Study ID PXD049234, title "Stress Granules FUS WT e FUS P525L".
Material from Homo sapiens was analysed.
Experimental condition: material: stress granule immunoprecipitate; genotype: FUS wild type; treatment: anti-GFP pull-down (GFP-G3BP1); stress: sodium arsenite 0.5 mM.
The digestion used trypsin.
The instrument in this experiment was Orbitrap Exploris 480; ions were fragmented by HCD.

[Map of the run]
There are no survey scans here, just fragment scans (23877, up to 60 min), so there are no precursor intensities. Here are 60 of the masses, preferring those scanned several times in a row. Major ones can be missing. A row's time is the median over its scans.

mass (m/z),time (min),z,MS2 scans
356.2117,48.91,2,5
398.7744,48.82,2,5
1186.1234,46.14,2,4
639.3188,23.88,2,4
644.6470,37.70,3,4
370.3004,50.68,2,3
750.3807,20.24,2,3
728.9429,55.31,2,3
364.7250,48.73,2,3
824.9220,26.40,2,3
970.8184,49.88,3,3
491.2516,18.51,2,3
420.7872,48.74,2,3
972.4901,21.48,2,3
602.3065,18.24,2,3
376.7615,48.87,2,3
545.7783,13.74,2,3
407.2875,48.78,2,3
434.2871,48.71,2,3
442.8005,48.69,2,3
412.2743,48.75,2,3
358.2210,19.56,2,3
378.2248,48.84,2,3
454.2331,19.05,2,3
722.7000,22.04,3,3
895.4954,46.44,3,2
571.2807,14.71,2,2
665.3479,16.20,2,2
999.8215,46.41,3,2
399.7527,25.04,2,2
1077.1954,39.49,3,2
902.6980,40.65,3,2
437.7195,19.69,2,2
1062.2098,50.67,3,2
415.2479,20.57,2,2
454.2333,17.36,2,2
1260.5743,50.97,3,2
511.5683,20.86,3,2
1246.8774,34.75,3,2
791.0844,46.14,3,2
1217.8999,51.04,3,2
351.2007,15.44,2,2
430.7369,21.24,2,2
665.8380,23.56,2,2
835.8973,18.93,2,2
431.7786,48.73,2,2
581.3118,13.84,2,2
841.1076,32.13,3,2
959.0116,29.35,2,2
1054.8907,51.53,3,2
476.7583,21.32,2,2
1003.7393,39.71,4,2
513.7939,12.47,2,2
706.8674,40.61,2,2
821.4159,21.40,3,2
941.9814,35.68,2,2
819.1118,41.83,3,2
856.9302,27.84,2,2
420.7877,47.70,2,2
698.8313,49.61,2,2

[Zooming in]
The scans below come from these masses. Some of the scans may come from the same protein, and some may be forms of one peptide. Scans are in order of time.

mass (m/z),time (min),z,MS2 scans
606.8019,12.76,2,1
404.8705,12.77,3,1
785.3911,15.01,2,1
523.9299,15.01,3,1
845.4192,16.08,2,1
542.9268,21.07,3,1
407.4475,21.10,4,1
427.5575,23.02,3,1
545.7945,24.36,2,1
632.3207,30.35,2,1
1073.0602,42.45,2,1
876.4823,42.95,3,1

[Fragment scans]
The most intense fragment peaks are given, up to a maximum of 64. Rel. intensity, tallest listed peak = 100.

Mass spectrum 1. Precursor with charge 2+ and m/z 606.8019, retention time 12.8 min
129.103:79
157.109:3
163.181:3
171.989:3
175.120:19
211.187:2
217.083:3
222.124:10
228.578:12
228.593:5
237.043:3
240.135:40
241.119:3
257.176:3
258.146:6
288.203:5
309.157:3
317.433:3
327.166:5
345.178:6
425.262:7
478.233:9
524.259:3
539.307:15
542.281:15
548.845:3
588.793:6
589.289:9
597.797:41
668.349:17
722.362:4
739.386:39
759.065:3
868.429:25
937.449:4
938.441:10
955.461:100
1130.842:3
Leading candidate: EKSEAENHIR, 0.99
From: Centrosomal protein of 128 kDa (CEP128, Q6ZU80)
Fragment annotation:
129.103:79 (?)
157.109:3 (y1-18)
163.181:3 (?)
171.989:3 (?)
175.120:19 (y1)
211.187:2 (?)
217.083:3 (SE internal)
222.124:10 (?)
228.578:12 (?)
228.593:5 (?)
237.043:3 (?)
240.135:40 (b2-18)
241.119:3 (b2-17)
257.176:3 (?)
258.146:6 (b2)
288.203:5 (y2)
309.157:3 (?)
317.433:3 (?)
327.166:5 (b3-18)
345.178:6 (b3)
425.262:7 (y3)
478.233:9 (y8^2)
524.259:3 (?)
539.307:15 (y4)
542.281:15 (y9^2)
548.845:3 (?)
588.793:6 (?)
589.289:9 (?)
597.797:41 (prec-18^2)
668.349:17 (y5)
722.362:4 (y6-17)
739.386:39 (y6)
759.065:3 (?)
868.429:25 (y7)
937.449:4 (y8-18)
938.441:10 (y8-17)
955.461:100 (y8)
1130.842:3 (?)

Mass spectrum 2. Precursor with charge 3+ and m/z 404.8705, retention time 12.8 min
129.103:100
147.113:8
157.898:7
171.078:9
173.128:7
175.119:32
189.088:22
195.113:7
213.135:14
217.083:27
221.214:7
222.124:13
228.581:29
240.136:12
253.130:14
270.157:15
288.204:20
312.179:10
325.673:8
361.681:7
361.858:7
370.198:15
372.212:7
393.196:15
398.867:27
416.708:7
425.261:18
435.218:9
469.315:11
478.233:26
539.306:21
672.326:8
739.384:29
Same neutral mass as scan 1, in a different charge state and at about the same time. Shared peaks include scan 1's y1, y2, y3, y4, y6 and y8^2.
Leading candidate: EKSEAENHIR, 0.99
From: Centrosomal protein of 128 kDa (CEP128, Q6ZU80)
Fragment annotation:
129.103:100 (?)
147.113:8 (?)
157.898:7 (?)
171.078:9 (?)
173.128:7 (?)
175.119:32 (y1)
189.088:22 (SE-28 internal)
195.113:7 (?)
213.135:14 (y3^2)
217.083:27 (SE internal)
221.214:7 (?)
222.124:13 (?)
228.581:29 (?)
240.136:12 (b2-18)
253.130:14 (?)
270.157:15 (y4^2)
288.204:20 (y2)
312.179:10 (?)
325.673:8 (y5-18^2)
361.681:7 (y6-17^2)
361.858:7 (y9^3)
370.198:15 (y6^2)
372.212:7 (?)
393.196:15 (?)
398.867:27 (prec-18^3)
416.708:7 (?)
425.261:18 (y3)
435.218:9 (?)
469.315:11 (?)
478.233:26 (y8^2)
539.306:21 (y4)
672.326:8 (?)
739.384:29 (y6)

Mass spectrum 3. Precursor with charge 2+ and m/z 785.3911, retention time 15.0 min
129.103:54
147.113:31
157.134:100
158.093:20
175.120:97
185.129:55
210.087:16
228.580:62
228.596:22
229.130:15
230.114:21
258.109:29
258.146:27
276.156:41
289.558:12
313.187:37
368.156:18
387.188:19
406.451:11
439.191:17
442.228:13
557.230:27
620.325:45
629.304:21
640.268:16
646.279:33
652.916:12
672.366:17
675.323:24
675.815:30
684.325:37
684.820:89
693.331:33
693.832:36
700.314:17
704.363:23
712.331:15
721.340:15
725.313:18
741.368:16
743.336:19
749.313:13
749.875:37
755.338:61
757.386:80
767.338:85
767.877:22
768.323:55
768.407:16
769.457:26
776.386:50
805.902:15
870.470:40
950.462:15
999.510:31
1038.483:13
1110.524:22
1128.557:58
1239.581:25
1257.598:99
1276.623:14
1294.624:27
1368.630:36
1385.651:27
Leading candidate: ALQEEELHSKEEK, 0.99
From: Centrosomal protein of 128 kDa (CEP128, Q6ZU80)
Fragment annotation:
129.103:54 (y1-18)
147.113:31 (y1)
157.134:100 (a2)
158.093:20 (?)
175.120:97 (?)
185.129:55 (b2)
210.087:16 (?)
228.580:62 (?)
228.596:22 (?)
229.130:15 (?)
230.114:21 (QE-28 internal)
258.109:29 (QE internal)
258.146:27 (y2-18)
276.156:41 (y2)
289.558:12 (?)
313.187:37 (b3)
368.156:18 (?)
387.188:19 (y3-18)
406.451:11 (?)
439.191:17 (?)
442.228:13 (b4)
557.230:27 (?)
620.325:45 (y5)
629.304:21 (y10^2)
640.268:16 (?)
646.279:33 (?)
652.916:12 (?)
672.366:17 (?)
675.323:24 (?)
675.815:30 (?)
684.325:37 (y11-18^2)
684.820:89 (y11-17^2)
693.331:33 (y11^2)
693.832:36 (y11^2+i)
700.314:17 (b6)
704.363:23 (?)
712.331:15 (b12^2)
721.340:15 (?)
725.313:18 (?)
741.368:16 (y12-17^2)
743.336:19 (?)
749.313:13 (?)
749.875:37 (y12^2)
755.338:61 (?)
757.386:80 (y6)
767.338:85 (?)
767.877:22 (?)
768.323:55 (?)
768.407:16 (?)
769.457:26 (?)
776.386:50 (prec-18^2)
805.902:15 (?)
870.470:40 (y7)
950.462:15 (b8)
999.510:31 (y8)
1038.483:13 (?)
1110.524:22 (?)
1128.557:58 (y9)
1239.581:25 (y10-18)
1257.598:99 (y10)
1276.623:14 (b11-18)
1294.624:27 (b11)
1368.630:36 (y11-17)
1385.651:27 (y11)

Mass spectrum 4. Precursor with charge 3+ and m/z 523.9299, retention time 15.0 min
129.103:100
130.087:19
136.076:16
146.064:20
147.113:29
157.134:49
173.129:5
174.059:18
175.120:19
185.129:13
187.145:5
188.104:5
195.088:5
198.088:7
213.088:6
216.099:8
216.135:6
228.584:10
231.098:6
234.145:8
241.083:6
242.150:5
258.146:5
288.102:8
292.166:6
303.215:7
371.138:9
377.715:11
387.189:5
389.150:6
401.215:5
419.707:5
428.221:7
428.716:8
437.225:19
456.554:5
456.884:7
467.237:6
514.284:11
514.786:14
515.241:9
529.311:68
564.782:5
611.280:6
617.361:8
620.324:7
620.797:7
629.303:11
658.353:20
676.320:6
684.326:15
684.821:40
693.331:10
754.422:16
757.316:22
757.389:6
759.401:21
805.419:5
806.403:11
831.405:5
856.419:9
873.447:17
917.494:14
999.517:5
The same neutral mass as scan 3, in a different charge state and at about the same time. Recurring here: that scan's b2, y1, y5, y6, y8, y10^2 and y11^2.
Leading candidate: ALQEEELHSKEEK, 0.99
From: Centrosomal protein of 128 kDa (CEP128, Q6ZU80)
Fragment annotation:
129.103:100 (y1-18)
130.087:19 (y1-17)
136.076:16 (?)
146.064:20 (?)
147.113:29 (y1)
157.134:49 (a2)
173.129:5 (?)
174.059:18 (?)
175.120:19 (?)
185.129:13 (b2)
187.145:5 (?)
188.104:5 (?)
195.088:5 (?)
198.088:7 (?)
213.088:6 (?)
216.099:8 (?)
216.135:6 (?)
228.584:10 (?)
231.098:6 (?)
234.145:8 (?)
241.083:6 (?)
242.150:5 (?)
258.146:5 (y2-18)
288.102:8 (?)
292.166:6 (?)
303.215:7 (?)
371.138:9 (?)
377.715:11 (?)
387.189:5 (y3-18)
389.150:6 (?)
401.215:5 (?)
419.707:5 (?)
428.221:7 (?)
428.716:8 (?)
437.225:19 (?)
456.554:5 (?)
456.884:7 (?)
467.237:6 (?)
514.284:11 (?)
514.786:14 (?)
515.241:9 (?)
529.311:68 (?)
564.782:5 (y9^2)
611.280:6 (?)
617.361:8 (?)
620.324:7 (y5)
620.797:7 (?)
629.303:11 (y10^2)
658.353:20 (?)
676.320:6 (?)
684.326:15 (y11-18^2)
684.821:40 (y11-17^2)
693.331:10 (y11^2)
754.422:16 (?)
757.316:22 (?)
757.389:6 (y6)
759.401:21 (?)
805.419:5 (?)
806.403:11 (?)
831.405:5 (?)
856.419:9 (?)
873.447:17 (?)
917.494:14 (?)
999.517:5 (y8)

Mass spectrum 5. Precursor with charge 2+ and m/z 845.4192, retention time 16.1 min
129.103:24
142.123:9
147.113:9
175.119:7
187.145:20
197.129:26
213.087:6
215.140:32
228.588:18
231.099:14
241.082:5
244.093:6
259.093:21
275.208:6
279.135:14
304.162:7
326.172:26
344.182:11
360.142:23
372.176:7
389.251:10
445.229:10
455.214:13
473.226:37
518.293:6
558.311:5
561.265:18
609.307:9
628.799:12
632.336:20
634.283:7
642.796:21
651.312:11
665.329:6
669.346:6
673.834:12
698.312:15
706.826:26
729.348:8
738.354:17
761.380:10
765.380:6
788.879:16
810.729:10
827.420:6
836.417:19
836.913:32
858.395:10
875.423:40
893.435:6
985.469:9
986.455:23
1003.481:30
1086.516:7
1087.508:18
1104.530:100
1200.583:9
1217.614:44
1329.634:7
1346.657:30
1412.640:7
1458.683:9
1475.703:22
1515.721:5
Leading candidate: LTEELTQNENENKK, 0.99
From: Centrosomal protein of 128 kDa (CEP128, Q6ZU80)
Fragment annotation:
129.103:24 (y1-18)
142.123:9 (?)
147.113:9 (y1)
175.119:7 (?)
187.145:20 (a2)
197.129:26 (b2-18)
213.087:6 (TE-18 internal)
215.140:32 (b2)
228.588:18 (?)
231.099:14 (TE internal)
241.082:5 (EE-18 internal)
244.093:6 (NE internal)
259.093:21 (EE internal)
275.208:6 (y2)
279.135:14 (?)
304.162:7 (?)
326.172:26 (b3-18)
344.182:11 (b3)
360.142:23 (TEE internal)
372.176:7 (EEL internal)
389.251:10 (y3)
445.229:10 (a4)
455.214:13 (b4-18)
473.226:37 (b4)
518.293:6 (y4)
558.311:5 (?)
561.265:18 (?)
609.307:9 (y10^2)
628.799:12 (?)
632.336:20 (y5)
634.283:7 (?)
642.796:21 (?)
651.312:11 (?)
665.329:6 (?)
669.346:6 (b6-18)
673.834:12 (y11^2)
698.312:15 (?)
706.826:26 (?)
729.348:8 (y12-18^2)
738.354:17 (y12^2)
761.380:10 (y6)
765.380:6 (?)
788.879:16 (y13^2)
810.729:10 (?)
827.420:6 (?)
836.417:19 (prec-18^2)
836.913:32 (prec-17^2)
858.395:10 (y7-17)
875.423:40 (y7)
893.435:6 (?)
985.469:9 (y8-18)
986.455:23 (y8-17)
1003.481:30 (y8)
1086.516:7 (y9-18)
1087.508:18 (y9-17)
1104.530:100 (y9)
1200.583:9 (y10-17)
1217.614:44 (y10)
1329.634:7 (y11-17)
1346.657:30 (y11)
1412.640:7 (?)
1458.683:9 (y12-17)
1475.703:22 (y12)
1515.721:5 (?)

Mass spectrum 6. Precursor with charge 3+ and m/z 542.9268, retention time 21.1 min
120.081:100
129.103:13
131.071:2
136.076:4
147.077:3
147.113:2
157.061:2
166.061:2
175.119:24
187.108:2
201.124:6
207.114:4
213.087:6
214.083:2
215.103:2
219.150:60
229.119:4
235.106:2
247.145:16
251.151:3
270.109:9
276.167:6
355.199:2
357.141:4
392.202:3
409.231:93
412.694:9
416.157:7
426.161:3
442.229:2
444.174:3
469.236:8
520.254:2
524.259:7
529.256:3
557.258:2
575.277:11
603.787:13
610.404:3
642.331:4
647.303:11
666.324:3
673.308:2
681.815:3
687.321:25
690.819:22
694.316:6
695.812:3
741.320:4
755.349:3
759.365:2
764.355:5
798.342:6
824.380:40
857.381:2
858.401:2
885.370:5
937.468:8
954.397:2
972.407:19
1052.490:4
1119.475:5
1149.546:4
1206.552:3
Leading candidate: VFSSGPDIHYDPHR, 0.99
From: Centrosomal protein of 128 kDa (CEP128, Q6ZU80)
Fragment annotation:
120.081:100 (F immonium)
129.103:13 (?)
131.071:2 (?)
136.076:4 (Y immonium)
147.077:3 (?)
147.113:2 (?)
157.061:2 (?)
166.061:2 (?)
175.119:24 (y1)
187.108:2 (?)
201.124:6 (DI-28 internal)
207.114:4 (FS-28 internal)
213.087:6 (PD internal)
214.083:2 (?)
215.103:2 (?)
219.150:60 (a2)
229.119:4 (DI internal)
235.106:2 (FS internal)
247.145:16 (b2)
251.151:3 (IH internal)
270.109:9 (GPD internal)
276.167:6 (?)
355.199:2 (?)
357.141:4 (SGPD internal)
392.202:3 (y3-17)
409.231:93 (y3)
412.694:9 (y6^2)
416.157:7 (HYD internal)
426.161:3 (?)
442.229:2 (?)
444.174:3 (?)
469.236:8 (y7^2)
520.254:2 (?)
524.259:7 (y4)
529.256:3 (?)
557.258:2 (?)
575.277:11 (b6)
603.787:13 (y10^2)
610.404:3 (?)
642.331:4 (?)
647.303:11 (y11^2)
666.324:3 (?)
673.308:2 (?)
681.815:3 (y12-18^2)
687.321:25 (y5)
690.819:22 (y12^2)
694.316:6 (?)
695.812:3 (?)
741.320:4 (PDIHYD internal)
755.349:3 (y13-18^2)
759.365:2 (?)
764.355:5 (y13^2)
798.342:6 (?)
824.380:40 (y6)
857.381:2 (?)
858.401:2 (?)
885.370:5 (?)
937.468:8 (y7)
954.397:2 (?)
972.407:19 (?)
1052.490:4 (y8)
1119.475:5 (?)
1149.546:4 (y9)
1206.552:3 (?)

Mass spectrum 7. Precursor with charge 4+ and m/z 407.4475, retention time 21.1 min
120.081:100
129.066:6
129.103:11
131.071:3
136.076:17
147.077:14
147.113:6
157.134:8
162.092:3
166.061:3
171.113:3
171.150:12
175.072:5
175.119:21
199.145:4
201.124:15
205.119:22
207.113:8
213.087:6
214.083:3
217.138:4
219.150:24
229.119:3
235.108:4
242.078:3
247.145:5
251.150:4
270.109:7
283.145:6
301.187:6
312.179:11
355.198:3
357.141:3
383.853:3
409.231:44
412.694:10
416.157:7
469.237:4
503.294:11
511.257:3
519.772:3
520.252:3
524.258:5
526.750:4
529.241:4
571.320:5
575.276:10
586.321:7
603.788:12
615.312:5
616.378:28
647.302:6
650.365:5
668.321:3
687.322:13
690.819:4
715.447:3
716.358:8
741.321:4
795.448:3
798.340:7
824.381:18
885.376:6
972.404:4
Same neutral mass as scan 6, at another charge and at about the same time. The peaks in common include that scan's y4, y5, y6, y6^2, y7^2, y10^2, y11^2 and y12^2.
Leading candidate: VFSSGPDIHYDPHR, 0.99
From: Centrosomal protein of 128 kDa (CEP128, Q6ZU80)
Fragment annotation:
120.081:100 (F immonium)
129.066:6 (?)
129.103:11 (?)
131.071:3 (?)
136.076:17 (Y immonium)
147.077:14 (SS-28 internal)
147.113:6 (?)
157.134:8 (?)
162.092:3 (?)
166.061:3 (?)
171.113:3 (?)
171.150:12 (?)
175.072:5 (SS internal)
175.119:21 (y1)
199.145:4 (?)
201.124:15 (DI-28 internal)
205.119:22 (y3^2)
207.113:8 (FS-28 internal)
213.087:6 (PD internal)
214.083:3 (?)
217.138:4 (?)
219.150:24 (a2)
229.119:3 (DI internal)
235.108:4 (FS internal)
242.078:3 (?)
247.145:5 (b2)
251.150:4 (IH internal)
270.109:7 (GPD internal)
283.145:6 (?)
301.187:6 (?)
312.179:11 (y2)
355.198:3 (?)
357.141:3 (SGPD internal)
383.853:3 (y9^3)
409.231:44 (y3)
412.694:10 (y6^2)
416.157:7 (HYD internal)
469.237:4 (y7^2)
503.294:11 (?)
511.257:3 (?)
519.772:3 (?)
520.252:3 (?)
524.258:5 (y4)
526.750:4 (y8^2)
529.241:4 (DIHY internal)
571.320:5 (?)
575.276:10 (?)
586.321:7 (?)
603.788:12 (y10^2)
615.312:5 (?)
616.378:28 (?)
647.302:6 (y11^2)
650.365:5 (?)
668.321:3 (?)
687.322:13 (y5)
690.819:4 (y12^2)
715.447:3 (?)
716.358:8 (?)
741.321:4 (PDIHYD internal)
795.448:3 (?)
798.340:7 (?)
824.381:18 (y6)
885.376:6 (?)
972.404:4 (?)

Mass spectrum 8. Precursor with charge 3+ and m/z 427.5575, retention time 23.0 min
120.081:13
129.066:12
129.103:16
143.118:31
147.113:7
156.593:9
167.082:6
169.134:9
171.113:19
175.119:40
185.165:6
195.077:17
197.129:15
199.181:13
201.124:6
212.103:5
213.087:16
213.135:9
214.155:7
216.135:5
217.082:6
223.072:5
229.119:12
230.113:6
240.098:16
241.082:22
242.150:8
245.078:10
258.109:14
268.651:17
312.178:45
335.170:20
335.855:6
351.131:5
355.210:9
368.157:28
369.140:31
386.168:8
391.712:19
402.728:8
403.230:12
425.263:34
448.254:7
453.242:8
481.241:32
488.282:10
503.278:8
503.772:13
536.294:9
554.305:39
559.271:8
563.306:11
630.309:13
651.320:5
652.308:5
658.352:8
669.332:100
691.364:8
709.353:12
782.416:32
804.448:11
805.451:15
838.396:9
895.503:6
Leading candidate: QEQLLDEIHR, 0.99
From: Centrosomal protein of 128 kDa (CEP128, Q6ZU80)
Fragment annotation:
120.081:13 (?)
129.066:12 (?)
129.103:16 (?)
143.118:31 (?)
147.113:7 (?)
156.593:9 (y2^2)
167.082:6 (?)
169.134:9 (?)
171.113:19 (?)
175.119:40 (y1)
185.165:6 (?)
195.077:17 (?)
197.129:15 (?)
199.181:13 (?)
201.124:6 (LD-28 internal)
212.103:5 (?)
213.087:16 (?)
213.135:9 (y3^2)
214.155:7 (QL-28 internal)
216.135:5 (?)
217.082:6 (DE-28 internal)
223.072:5 (?)
229.119:12 (LD internal)
230.113:6 (a2)
240.098:16 (b2-18)
241.082:22 (b2-17)
242.150:8 (QL internal)
245.078:10 (DE internal)
258.109:14 (b2)
268.651:17 (y4-18^2)
312.178:45 (y2)
335.170:20 (y5^2)
335.855:6 (?)
351.131:5 (?)
355.210:9 (?)
368.157:28 (b3-18)
369.140:31 (b3-17)
386.168:8 (b3)
391.712:19 (y6^2)
402.728:8 (?)
403.230:12 (?)
425.263:34 (y3)
448.254:7 (y7^2)
453.242:8 (?)
481.241:32 (b4-18)
488.282:10 (?)
503.278:8 (y8-18^2)
503.772:13 (y8-17^2)
536.294:9 (y4-18)
554.305:39 (y4)
559.271:8 (?)
563.306:11 (?)
630.309:13 (?)
651.320:5 (y5-18)
652.308:5 (y5-17)
658.352:8 (?)
669.332:100 (y5)
691.364:8 (?)
709.353:12 (b6-18)
782.416:32 (y6)
804.448:11 (?)
805.451:15 (?)
838.396:9 (b7-18)
895.503:6 (y7)
Probably co-isolated: SKVDEAVAVLQAHHAK (4+, m/z 426.49): 147.113 (y1), 216.135 (b2), 355.210 (y3), 559.271 (b5), 563.306 (y5), 630.309 (b6), 691.364 (y6), 804.448 (y7)

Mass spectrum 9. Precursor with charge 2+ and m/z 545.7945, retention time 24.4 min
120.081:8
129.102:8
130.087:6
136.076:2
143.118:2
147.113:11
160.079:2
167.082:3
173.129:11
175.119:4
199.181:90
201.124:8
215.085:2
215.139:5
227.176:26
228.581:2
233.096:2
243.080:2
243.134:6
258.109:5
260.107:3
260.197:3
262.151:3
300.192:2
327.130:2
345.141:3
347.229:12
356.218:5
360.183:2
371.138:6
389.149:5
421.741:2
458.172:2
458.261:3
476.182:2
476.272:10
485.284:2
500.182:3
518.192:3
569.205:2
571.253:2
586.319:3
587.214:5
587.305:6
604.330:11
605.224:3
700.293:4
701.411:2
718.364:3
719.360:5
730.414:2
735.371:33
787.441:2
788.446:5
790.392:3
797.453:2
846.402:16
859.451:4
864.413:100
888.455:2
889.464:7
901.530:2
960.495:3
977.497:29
Leading candidate: LLEMQESIK, 0.99
From: Centrosomal protein of 128 kDa (CEP128, Q6ZU80)
Fragment annotation:
120.081:8 (?)
129.102:8 (y1-18)
130.087:6 (y1-17)
136.076:2 (?)
143.118:2 (?)
147.113:11 (y1)
160.079:2 (?)
167.082:3 (?)
173.129:11 (SI-28 internal)
175.119:4 (?)
199.181:90 (a2)
201.124:8 (SI internal)
215.085:2 (?)
215.139:5 (LE-28 internal)
227.176:26 (b2)
228.581:2 (?)
233.096:2 (?)
243.080:2 (?)
243.134:6 (LE internal)
258.109:5 (QE internal)
260.107:3 (MQ internal)
260.197:3 (y2)
262.151:3 (?)
300.192:2 (?)
327.130:2 (QES-18 internal)
345.141:3 (QES internal)
347.229:12 (y3)
356.218:5 (b3)
360.183:2 (?)
371.138:6 (EMQ-18 internal)
389.149:5 (EMQ internal)
421.741:2 (?)
458.172:2 (?)
458.261:3 (y4-18)
476.182:2 (MQES internal)
476.272:10 (y4)
485.284:2 (?)
500.182:3 (?)
518.192:3 (EMQE internal)
569.205:2 (?)
571.253:2 (?)
586.319:3 (y5-18)
587.214:5 (?)
587.305:6 (y5-17)
604.330:11 (y5)
605.224:3 (?)
700.293:4 (?)
701.411:2 (?)
718.364:3 (?)
719.360:5 (?)
730.414:2 (?)
735.371:33 (y6)
787.441:2 (?)
788.446:5 (?)
790.392:3 (?)
797.453:2 (?)
846.402:16 (y7-18)
859.451:4 (?)
864.413:100 (y7)
888.455:2 (?)
889.464:7 (?)
901.530:2 (?)
960.495:3 (?)
977.497:29 (y8)

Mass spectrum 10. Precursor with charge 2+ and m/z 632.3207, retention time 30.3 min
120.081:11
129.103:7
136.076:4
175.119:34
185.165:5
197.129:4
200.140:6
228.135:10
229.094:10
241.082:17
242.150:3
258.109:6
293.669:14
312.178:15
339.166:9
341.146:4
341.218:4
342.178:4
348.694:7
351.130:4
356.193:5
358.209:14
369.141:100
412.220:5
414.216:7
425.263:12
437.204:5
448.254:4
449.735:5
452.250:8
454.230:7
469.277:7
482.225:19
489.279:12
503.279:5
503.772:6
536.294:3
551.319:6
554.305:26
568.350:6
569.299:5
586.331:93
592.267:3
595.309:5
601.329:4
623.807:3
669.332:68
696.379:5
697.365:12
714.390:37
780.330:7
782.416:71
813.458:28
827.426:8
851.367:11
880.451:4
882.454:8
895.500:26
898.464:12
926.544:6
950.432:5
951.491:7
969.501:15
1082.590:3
Compared with scan 8, this peptide measures about 17.02 Da lighter. Recurring here: scan 8's y1, y2, y3, y4, y5, y6, y7 and y7^2. Shifted by that mass: that scan's b2 to 241.082, b3 to 369.141.
Leading candidate: (-17.03)-QEQLLDEIHR, 0.99
From: Centrosomal protein of 128 kDa (CEP128, Q6ZU80)
Fragment annotation:
120.081:11 (?)
129.103:7 (?)
136.076:4 (?)
175.119:34 (y1)
185.165:5 (?)
197.129:4 (?)
200.140:6 (?)
228.135:10 (?)
229.094:10 (?)
241.082:17 (b2)
242.150:3 (QL internal)
258.109:6 (EQ internal)
293.669:14 (?)
312.178:15 (y2)
339.166:9 (?)
341.146:4 (a3)
341.218:4 (?)
342.178:4 (?)
348.694:7 (?)
351.130:4 (b3-18)
356.193:5 (?)
358.209:14 (?)
369.141:100 (b3)
412.220:5 (?)
414.216:7 (?)
425.263:12 (y3)
437.204:5 (?)
448.254:4 (y7^2)
449.735:5 (?)
452.250:8 (?)
454.230:7 (a4)
469.277:7 (?)
482.225:19 (b4)
489.279:12 (?)
503.279:5 (y8-18^2)
503.772:6 (y8-17^2)
536.294:3 (y4-18)
551.319:6 (?)
554.305:26 (y4)
568.350:6 (?)
569.299:5 (?)
586.331:93 (?)
592.267:3 (?)
595.309:5 (b5)
601.329:4 (?)
623.807:3 (prec-17^2)
669.332:68 (y5)
696.379:5 (?)
697.365:12 (?)
714.390:37 (?)
780.330:7 (?)
782.416:71 (y6)
813.458:28 (?)
827.426:8 (?)
851.367:11 (?)
880.451:4 (?)
882.454:8 (?)
895.500:26 (y7)
898.464:12 (?)
926.544:6 (?)
950.432:5 (?)
951.491:7 (?)
969.501:15 (?)
1082.590:3 (?)
Probably co-isolated: KFMQTFVLAPEGSVPNK (3+, m/z 631.67): 358.209 (y3), 601.329 (y6), 827.426 (y8), 882.454 (b7), 898.464 (y9)

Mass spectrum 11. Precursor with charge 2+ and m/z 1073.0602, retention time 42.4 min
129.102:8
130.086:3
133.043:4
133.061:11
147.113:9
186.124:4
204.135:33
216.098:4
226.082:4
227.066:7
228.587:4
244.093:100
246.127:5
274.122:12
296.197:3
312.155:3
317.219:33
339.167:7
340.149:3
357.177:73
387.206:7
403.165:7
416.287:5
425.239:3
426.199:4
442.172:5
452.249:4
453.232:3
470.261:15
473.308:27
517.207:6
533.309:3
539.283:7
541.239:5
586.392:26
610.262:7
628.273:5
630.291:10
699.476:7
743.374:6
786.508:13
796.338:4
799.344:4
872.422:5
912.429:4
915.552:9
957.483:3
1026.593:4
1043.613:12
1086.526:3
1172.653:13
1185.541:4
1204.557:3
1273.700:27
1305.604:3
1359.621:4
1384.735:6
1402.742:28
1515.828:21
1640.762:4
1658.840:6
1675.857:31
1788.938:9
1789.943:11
Leading candidate: DQLLC(+57.02)LETEQESILGVIGK, 0.99
From: Centrosomal protein of 128 kDa (CEP128, Q6ZU80)
Fragment annotation:
129.102:8 (y1-18)
130.086:3 (y1-17)
133.043:4 (C(cam) immonium)
133.061:11 (?)
147.113:9 (y1)
186.124:4 (y2-18)
204.135:33 (y2)
216.098:4 (a2)
226.082:4 (b2-18)
227.066:7 (b2-17)
228.587:4 (?)
244.093:100 (b2)
246.127:5 (LC(+57.02)-28 internal)
274.122:12 (LC(+57.02) internal)
296.197:3 (?)
312.155:3 (?)
317.219:33 (y3)
339.167:7 (b3-18)
340.149:3 (b3-17)
357.177:73 (b3)
387.206:7 (LLC(+57.02) internal)
403.165:7 (C(+57.02)LE internal)
416.287:5 (y4)
425.239:3 (?)
426.199:4 (?)
442.172:5 (?)
452.249:4 (b4-18)
453.232:3 (b4-17)
470.261:15 (b4)
473.308:27 (y5)
517.207:6 (?)
533.309:3 (?)
539.283:7 (?)
541.239:5 (?)
586.392:26 (y6)
610.262:7 (?)
628.273:5 (?)
630.291:10 (b5)
699.476:7 (y7)
743.374:6 (b6)
786.508:13 (y8)
796.338:4 (?)
799.344:4 (?)
872.422:5 (b7)
912.429:4 (?)
915.552:9 (y9)
957.483:3 (?)
1026.593:4 (y10-17)
1043.613:12 (y10)
1086.526:3 (?)
1172.653:13 (y11)
1185.541:4 (?)
1204.557:3 (?)
1273.700:27 (y12)
1305.604:3 (?)
1359.621:4 (b11)
1384.735:6 (y13-18)
1402.742:28 (y13)
1515.828:21 (y14)
1640.762:4 (?)
1658.840:6 (y15-17)
1675.857:31 (y15)
1788.938:9 (y16)
1789.943:11 (y16+i)

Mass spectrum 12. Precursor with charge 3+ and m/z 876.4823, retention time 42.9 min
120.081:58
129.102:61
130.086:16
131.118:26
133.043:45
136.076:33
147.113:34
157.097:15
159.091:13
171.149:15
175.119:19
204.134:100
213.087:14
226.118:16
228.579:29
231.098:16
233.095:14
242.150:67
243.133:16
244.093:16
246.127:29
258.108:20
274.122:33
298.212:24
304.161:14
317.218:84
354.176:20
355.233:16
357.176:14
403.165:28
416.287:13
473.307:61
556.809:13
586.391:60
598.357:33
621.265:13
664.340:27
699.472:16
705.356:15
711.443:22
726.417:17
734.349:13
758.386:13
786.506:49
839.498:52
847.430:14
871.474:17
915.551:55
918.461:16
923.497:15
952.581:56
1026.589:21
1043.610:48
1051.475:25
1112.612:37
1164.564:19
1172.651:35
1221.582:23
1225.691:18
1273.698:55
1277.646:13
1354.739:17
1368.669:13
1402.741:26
Compared with scan 11, the neutral mass is about 482.32 Da heavier. Recurring here: scan 11's y6, y7, y8, y9, y10, y11, y12 and y13. Moved by the same mass: that scan's b2 to 726.417 (b6 here), b3 to 839.498 (b7 here), b4 to 952.581 (b8 here), b5 to 1112.612 (b9 here), b6 to 1225.691 (b10 here).
Leading candidate: LQLKDQLLC(+57.02)LETEQESILGVIGK, 0.99
From: Centrosomal protein of 128 kDa (CEP128, Q6ZU80)
Fragment annotation:
120.081:58 (?)
129.102:61 (y1-18)
130.086:16 (y1-17)
131.118:26 (?)
133.043:45 (C(cam) immonium)
136.076:33 (?)
147.113:34 (y1)
157.097:15 (GV internal)
159.091:13 (?)
171.149:15 (?)
175.119:19 (?)
204.134:100 (y2)
213.087:14 (ET-18 internal)
226.118:16 (?)
228.579:29 (?)
231.098:16 (ET internal)
233.095:14 (?)
242.150:67 (b2)
243.133:16 (LE internal)
244.093:16 (DQ internal)
246.127:29 (LC(+57.02)-28 internal)
258.108:20 (EQ internal)
274.122:33 (LC(+57.02) internal)
298.212:24 (?)
304.161:14 (?)
317.218:84 (y3)
354.176:20 (?)
355.233:16 (b3)
357.176:14 (DQL internal)
403.165:28 (C(+57.02)LE internal)
416.287:13 (y4)
473.307:61 (y5)
556.809:13 (b9^2)
586.391:60 (y6)
598.357:33 (b5)
621.265:13 (?)
664.340:27 (?)
699.472:16 (y7)
705.356:15 (?)
711.443:22 (?)
726.417:17 (b6)
734.349:13 (?)
758.386:13 (?)
786.506:49 (y8)
839.498:52 (b7)
847.430:14 (?)
871.474:17 (?)
915.551:55 (y9)
918.461:16 (?)
923.497:15 (?)
952.581:56 (b8)
1026.589:21 (y10-17)
1043.610:48 (y10)
1051.475:25 (?)
1112.612:37 (b9)
1164.564:19 (?)
1172.651:35 (y11)
1221.582:23 (?)
1225.691:18 (b10)
1273.698:55 (y12)
1277.646:13 (?)
1354.739:17 (b11)
1368.669:13 (?)
1402.741:26 (y13)

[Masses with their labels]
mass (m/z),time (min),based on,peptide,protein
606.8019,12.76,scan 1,EKSEAENHIR,CEP128
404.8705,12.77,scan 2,EKSEAENHIR,CEP128
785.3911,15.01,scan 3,ALQEEELHSKEEK,CEP128
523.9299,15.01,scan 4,ALQEEELHSKEEK,CEP128
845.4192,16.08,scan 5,LTEELTQNENENKK,CEP128
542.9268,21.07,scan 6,VFSSGPDIHYDPHR,CEP128
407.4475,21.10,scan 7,VFSSGPDIHYDPHR,CEP128
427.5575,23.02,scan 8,QEQLLDEIHR,CEP128
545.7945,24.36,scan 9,LLEMQESIK,CEP128
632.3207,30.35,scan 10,(-17.03)-QEQLLDEIHR,CEP128
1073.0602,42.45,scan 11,DQLLC(+57.02)LETEQESILGVIGK,CEP128
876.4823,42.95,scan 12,LQLKDQLLC(+57.02)LETEQESILGVIGK,CEP128

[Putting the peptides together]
- Scans 1, 2, 3, 4, 5, 6, 7, 8, 9, 10, 11 and 12: 8 peptides of Centrosomal protein of 128 kDa (CEP128, Q6ZU80). These scans cover residues 554-566, 630-638, 725-734, 764-777, 811-833, 852-865 and 923-932 of its 1094 residues.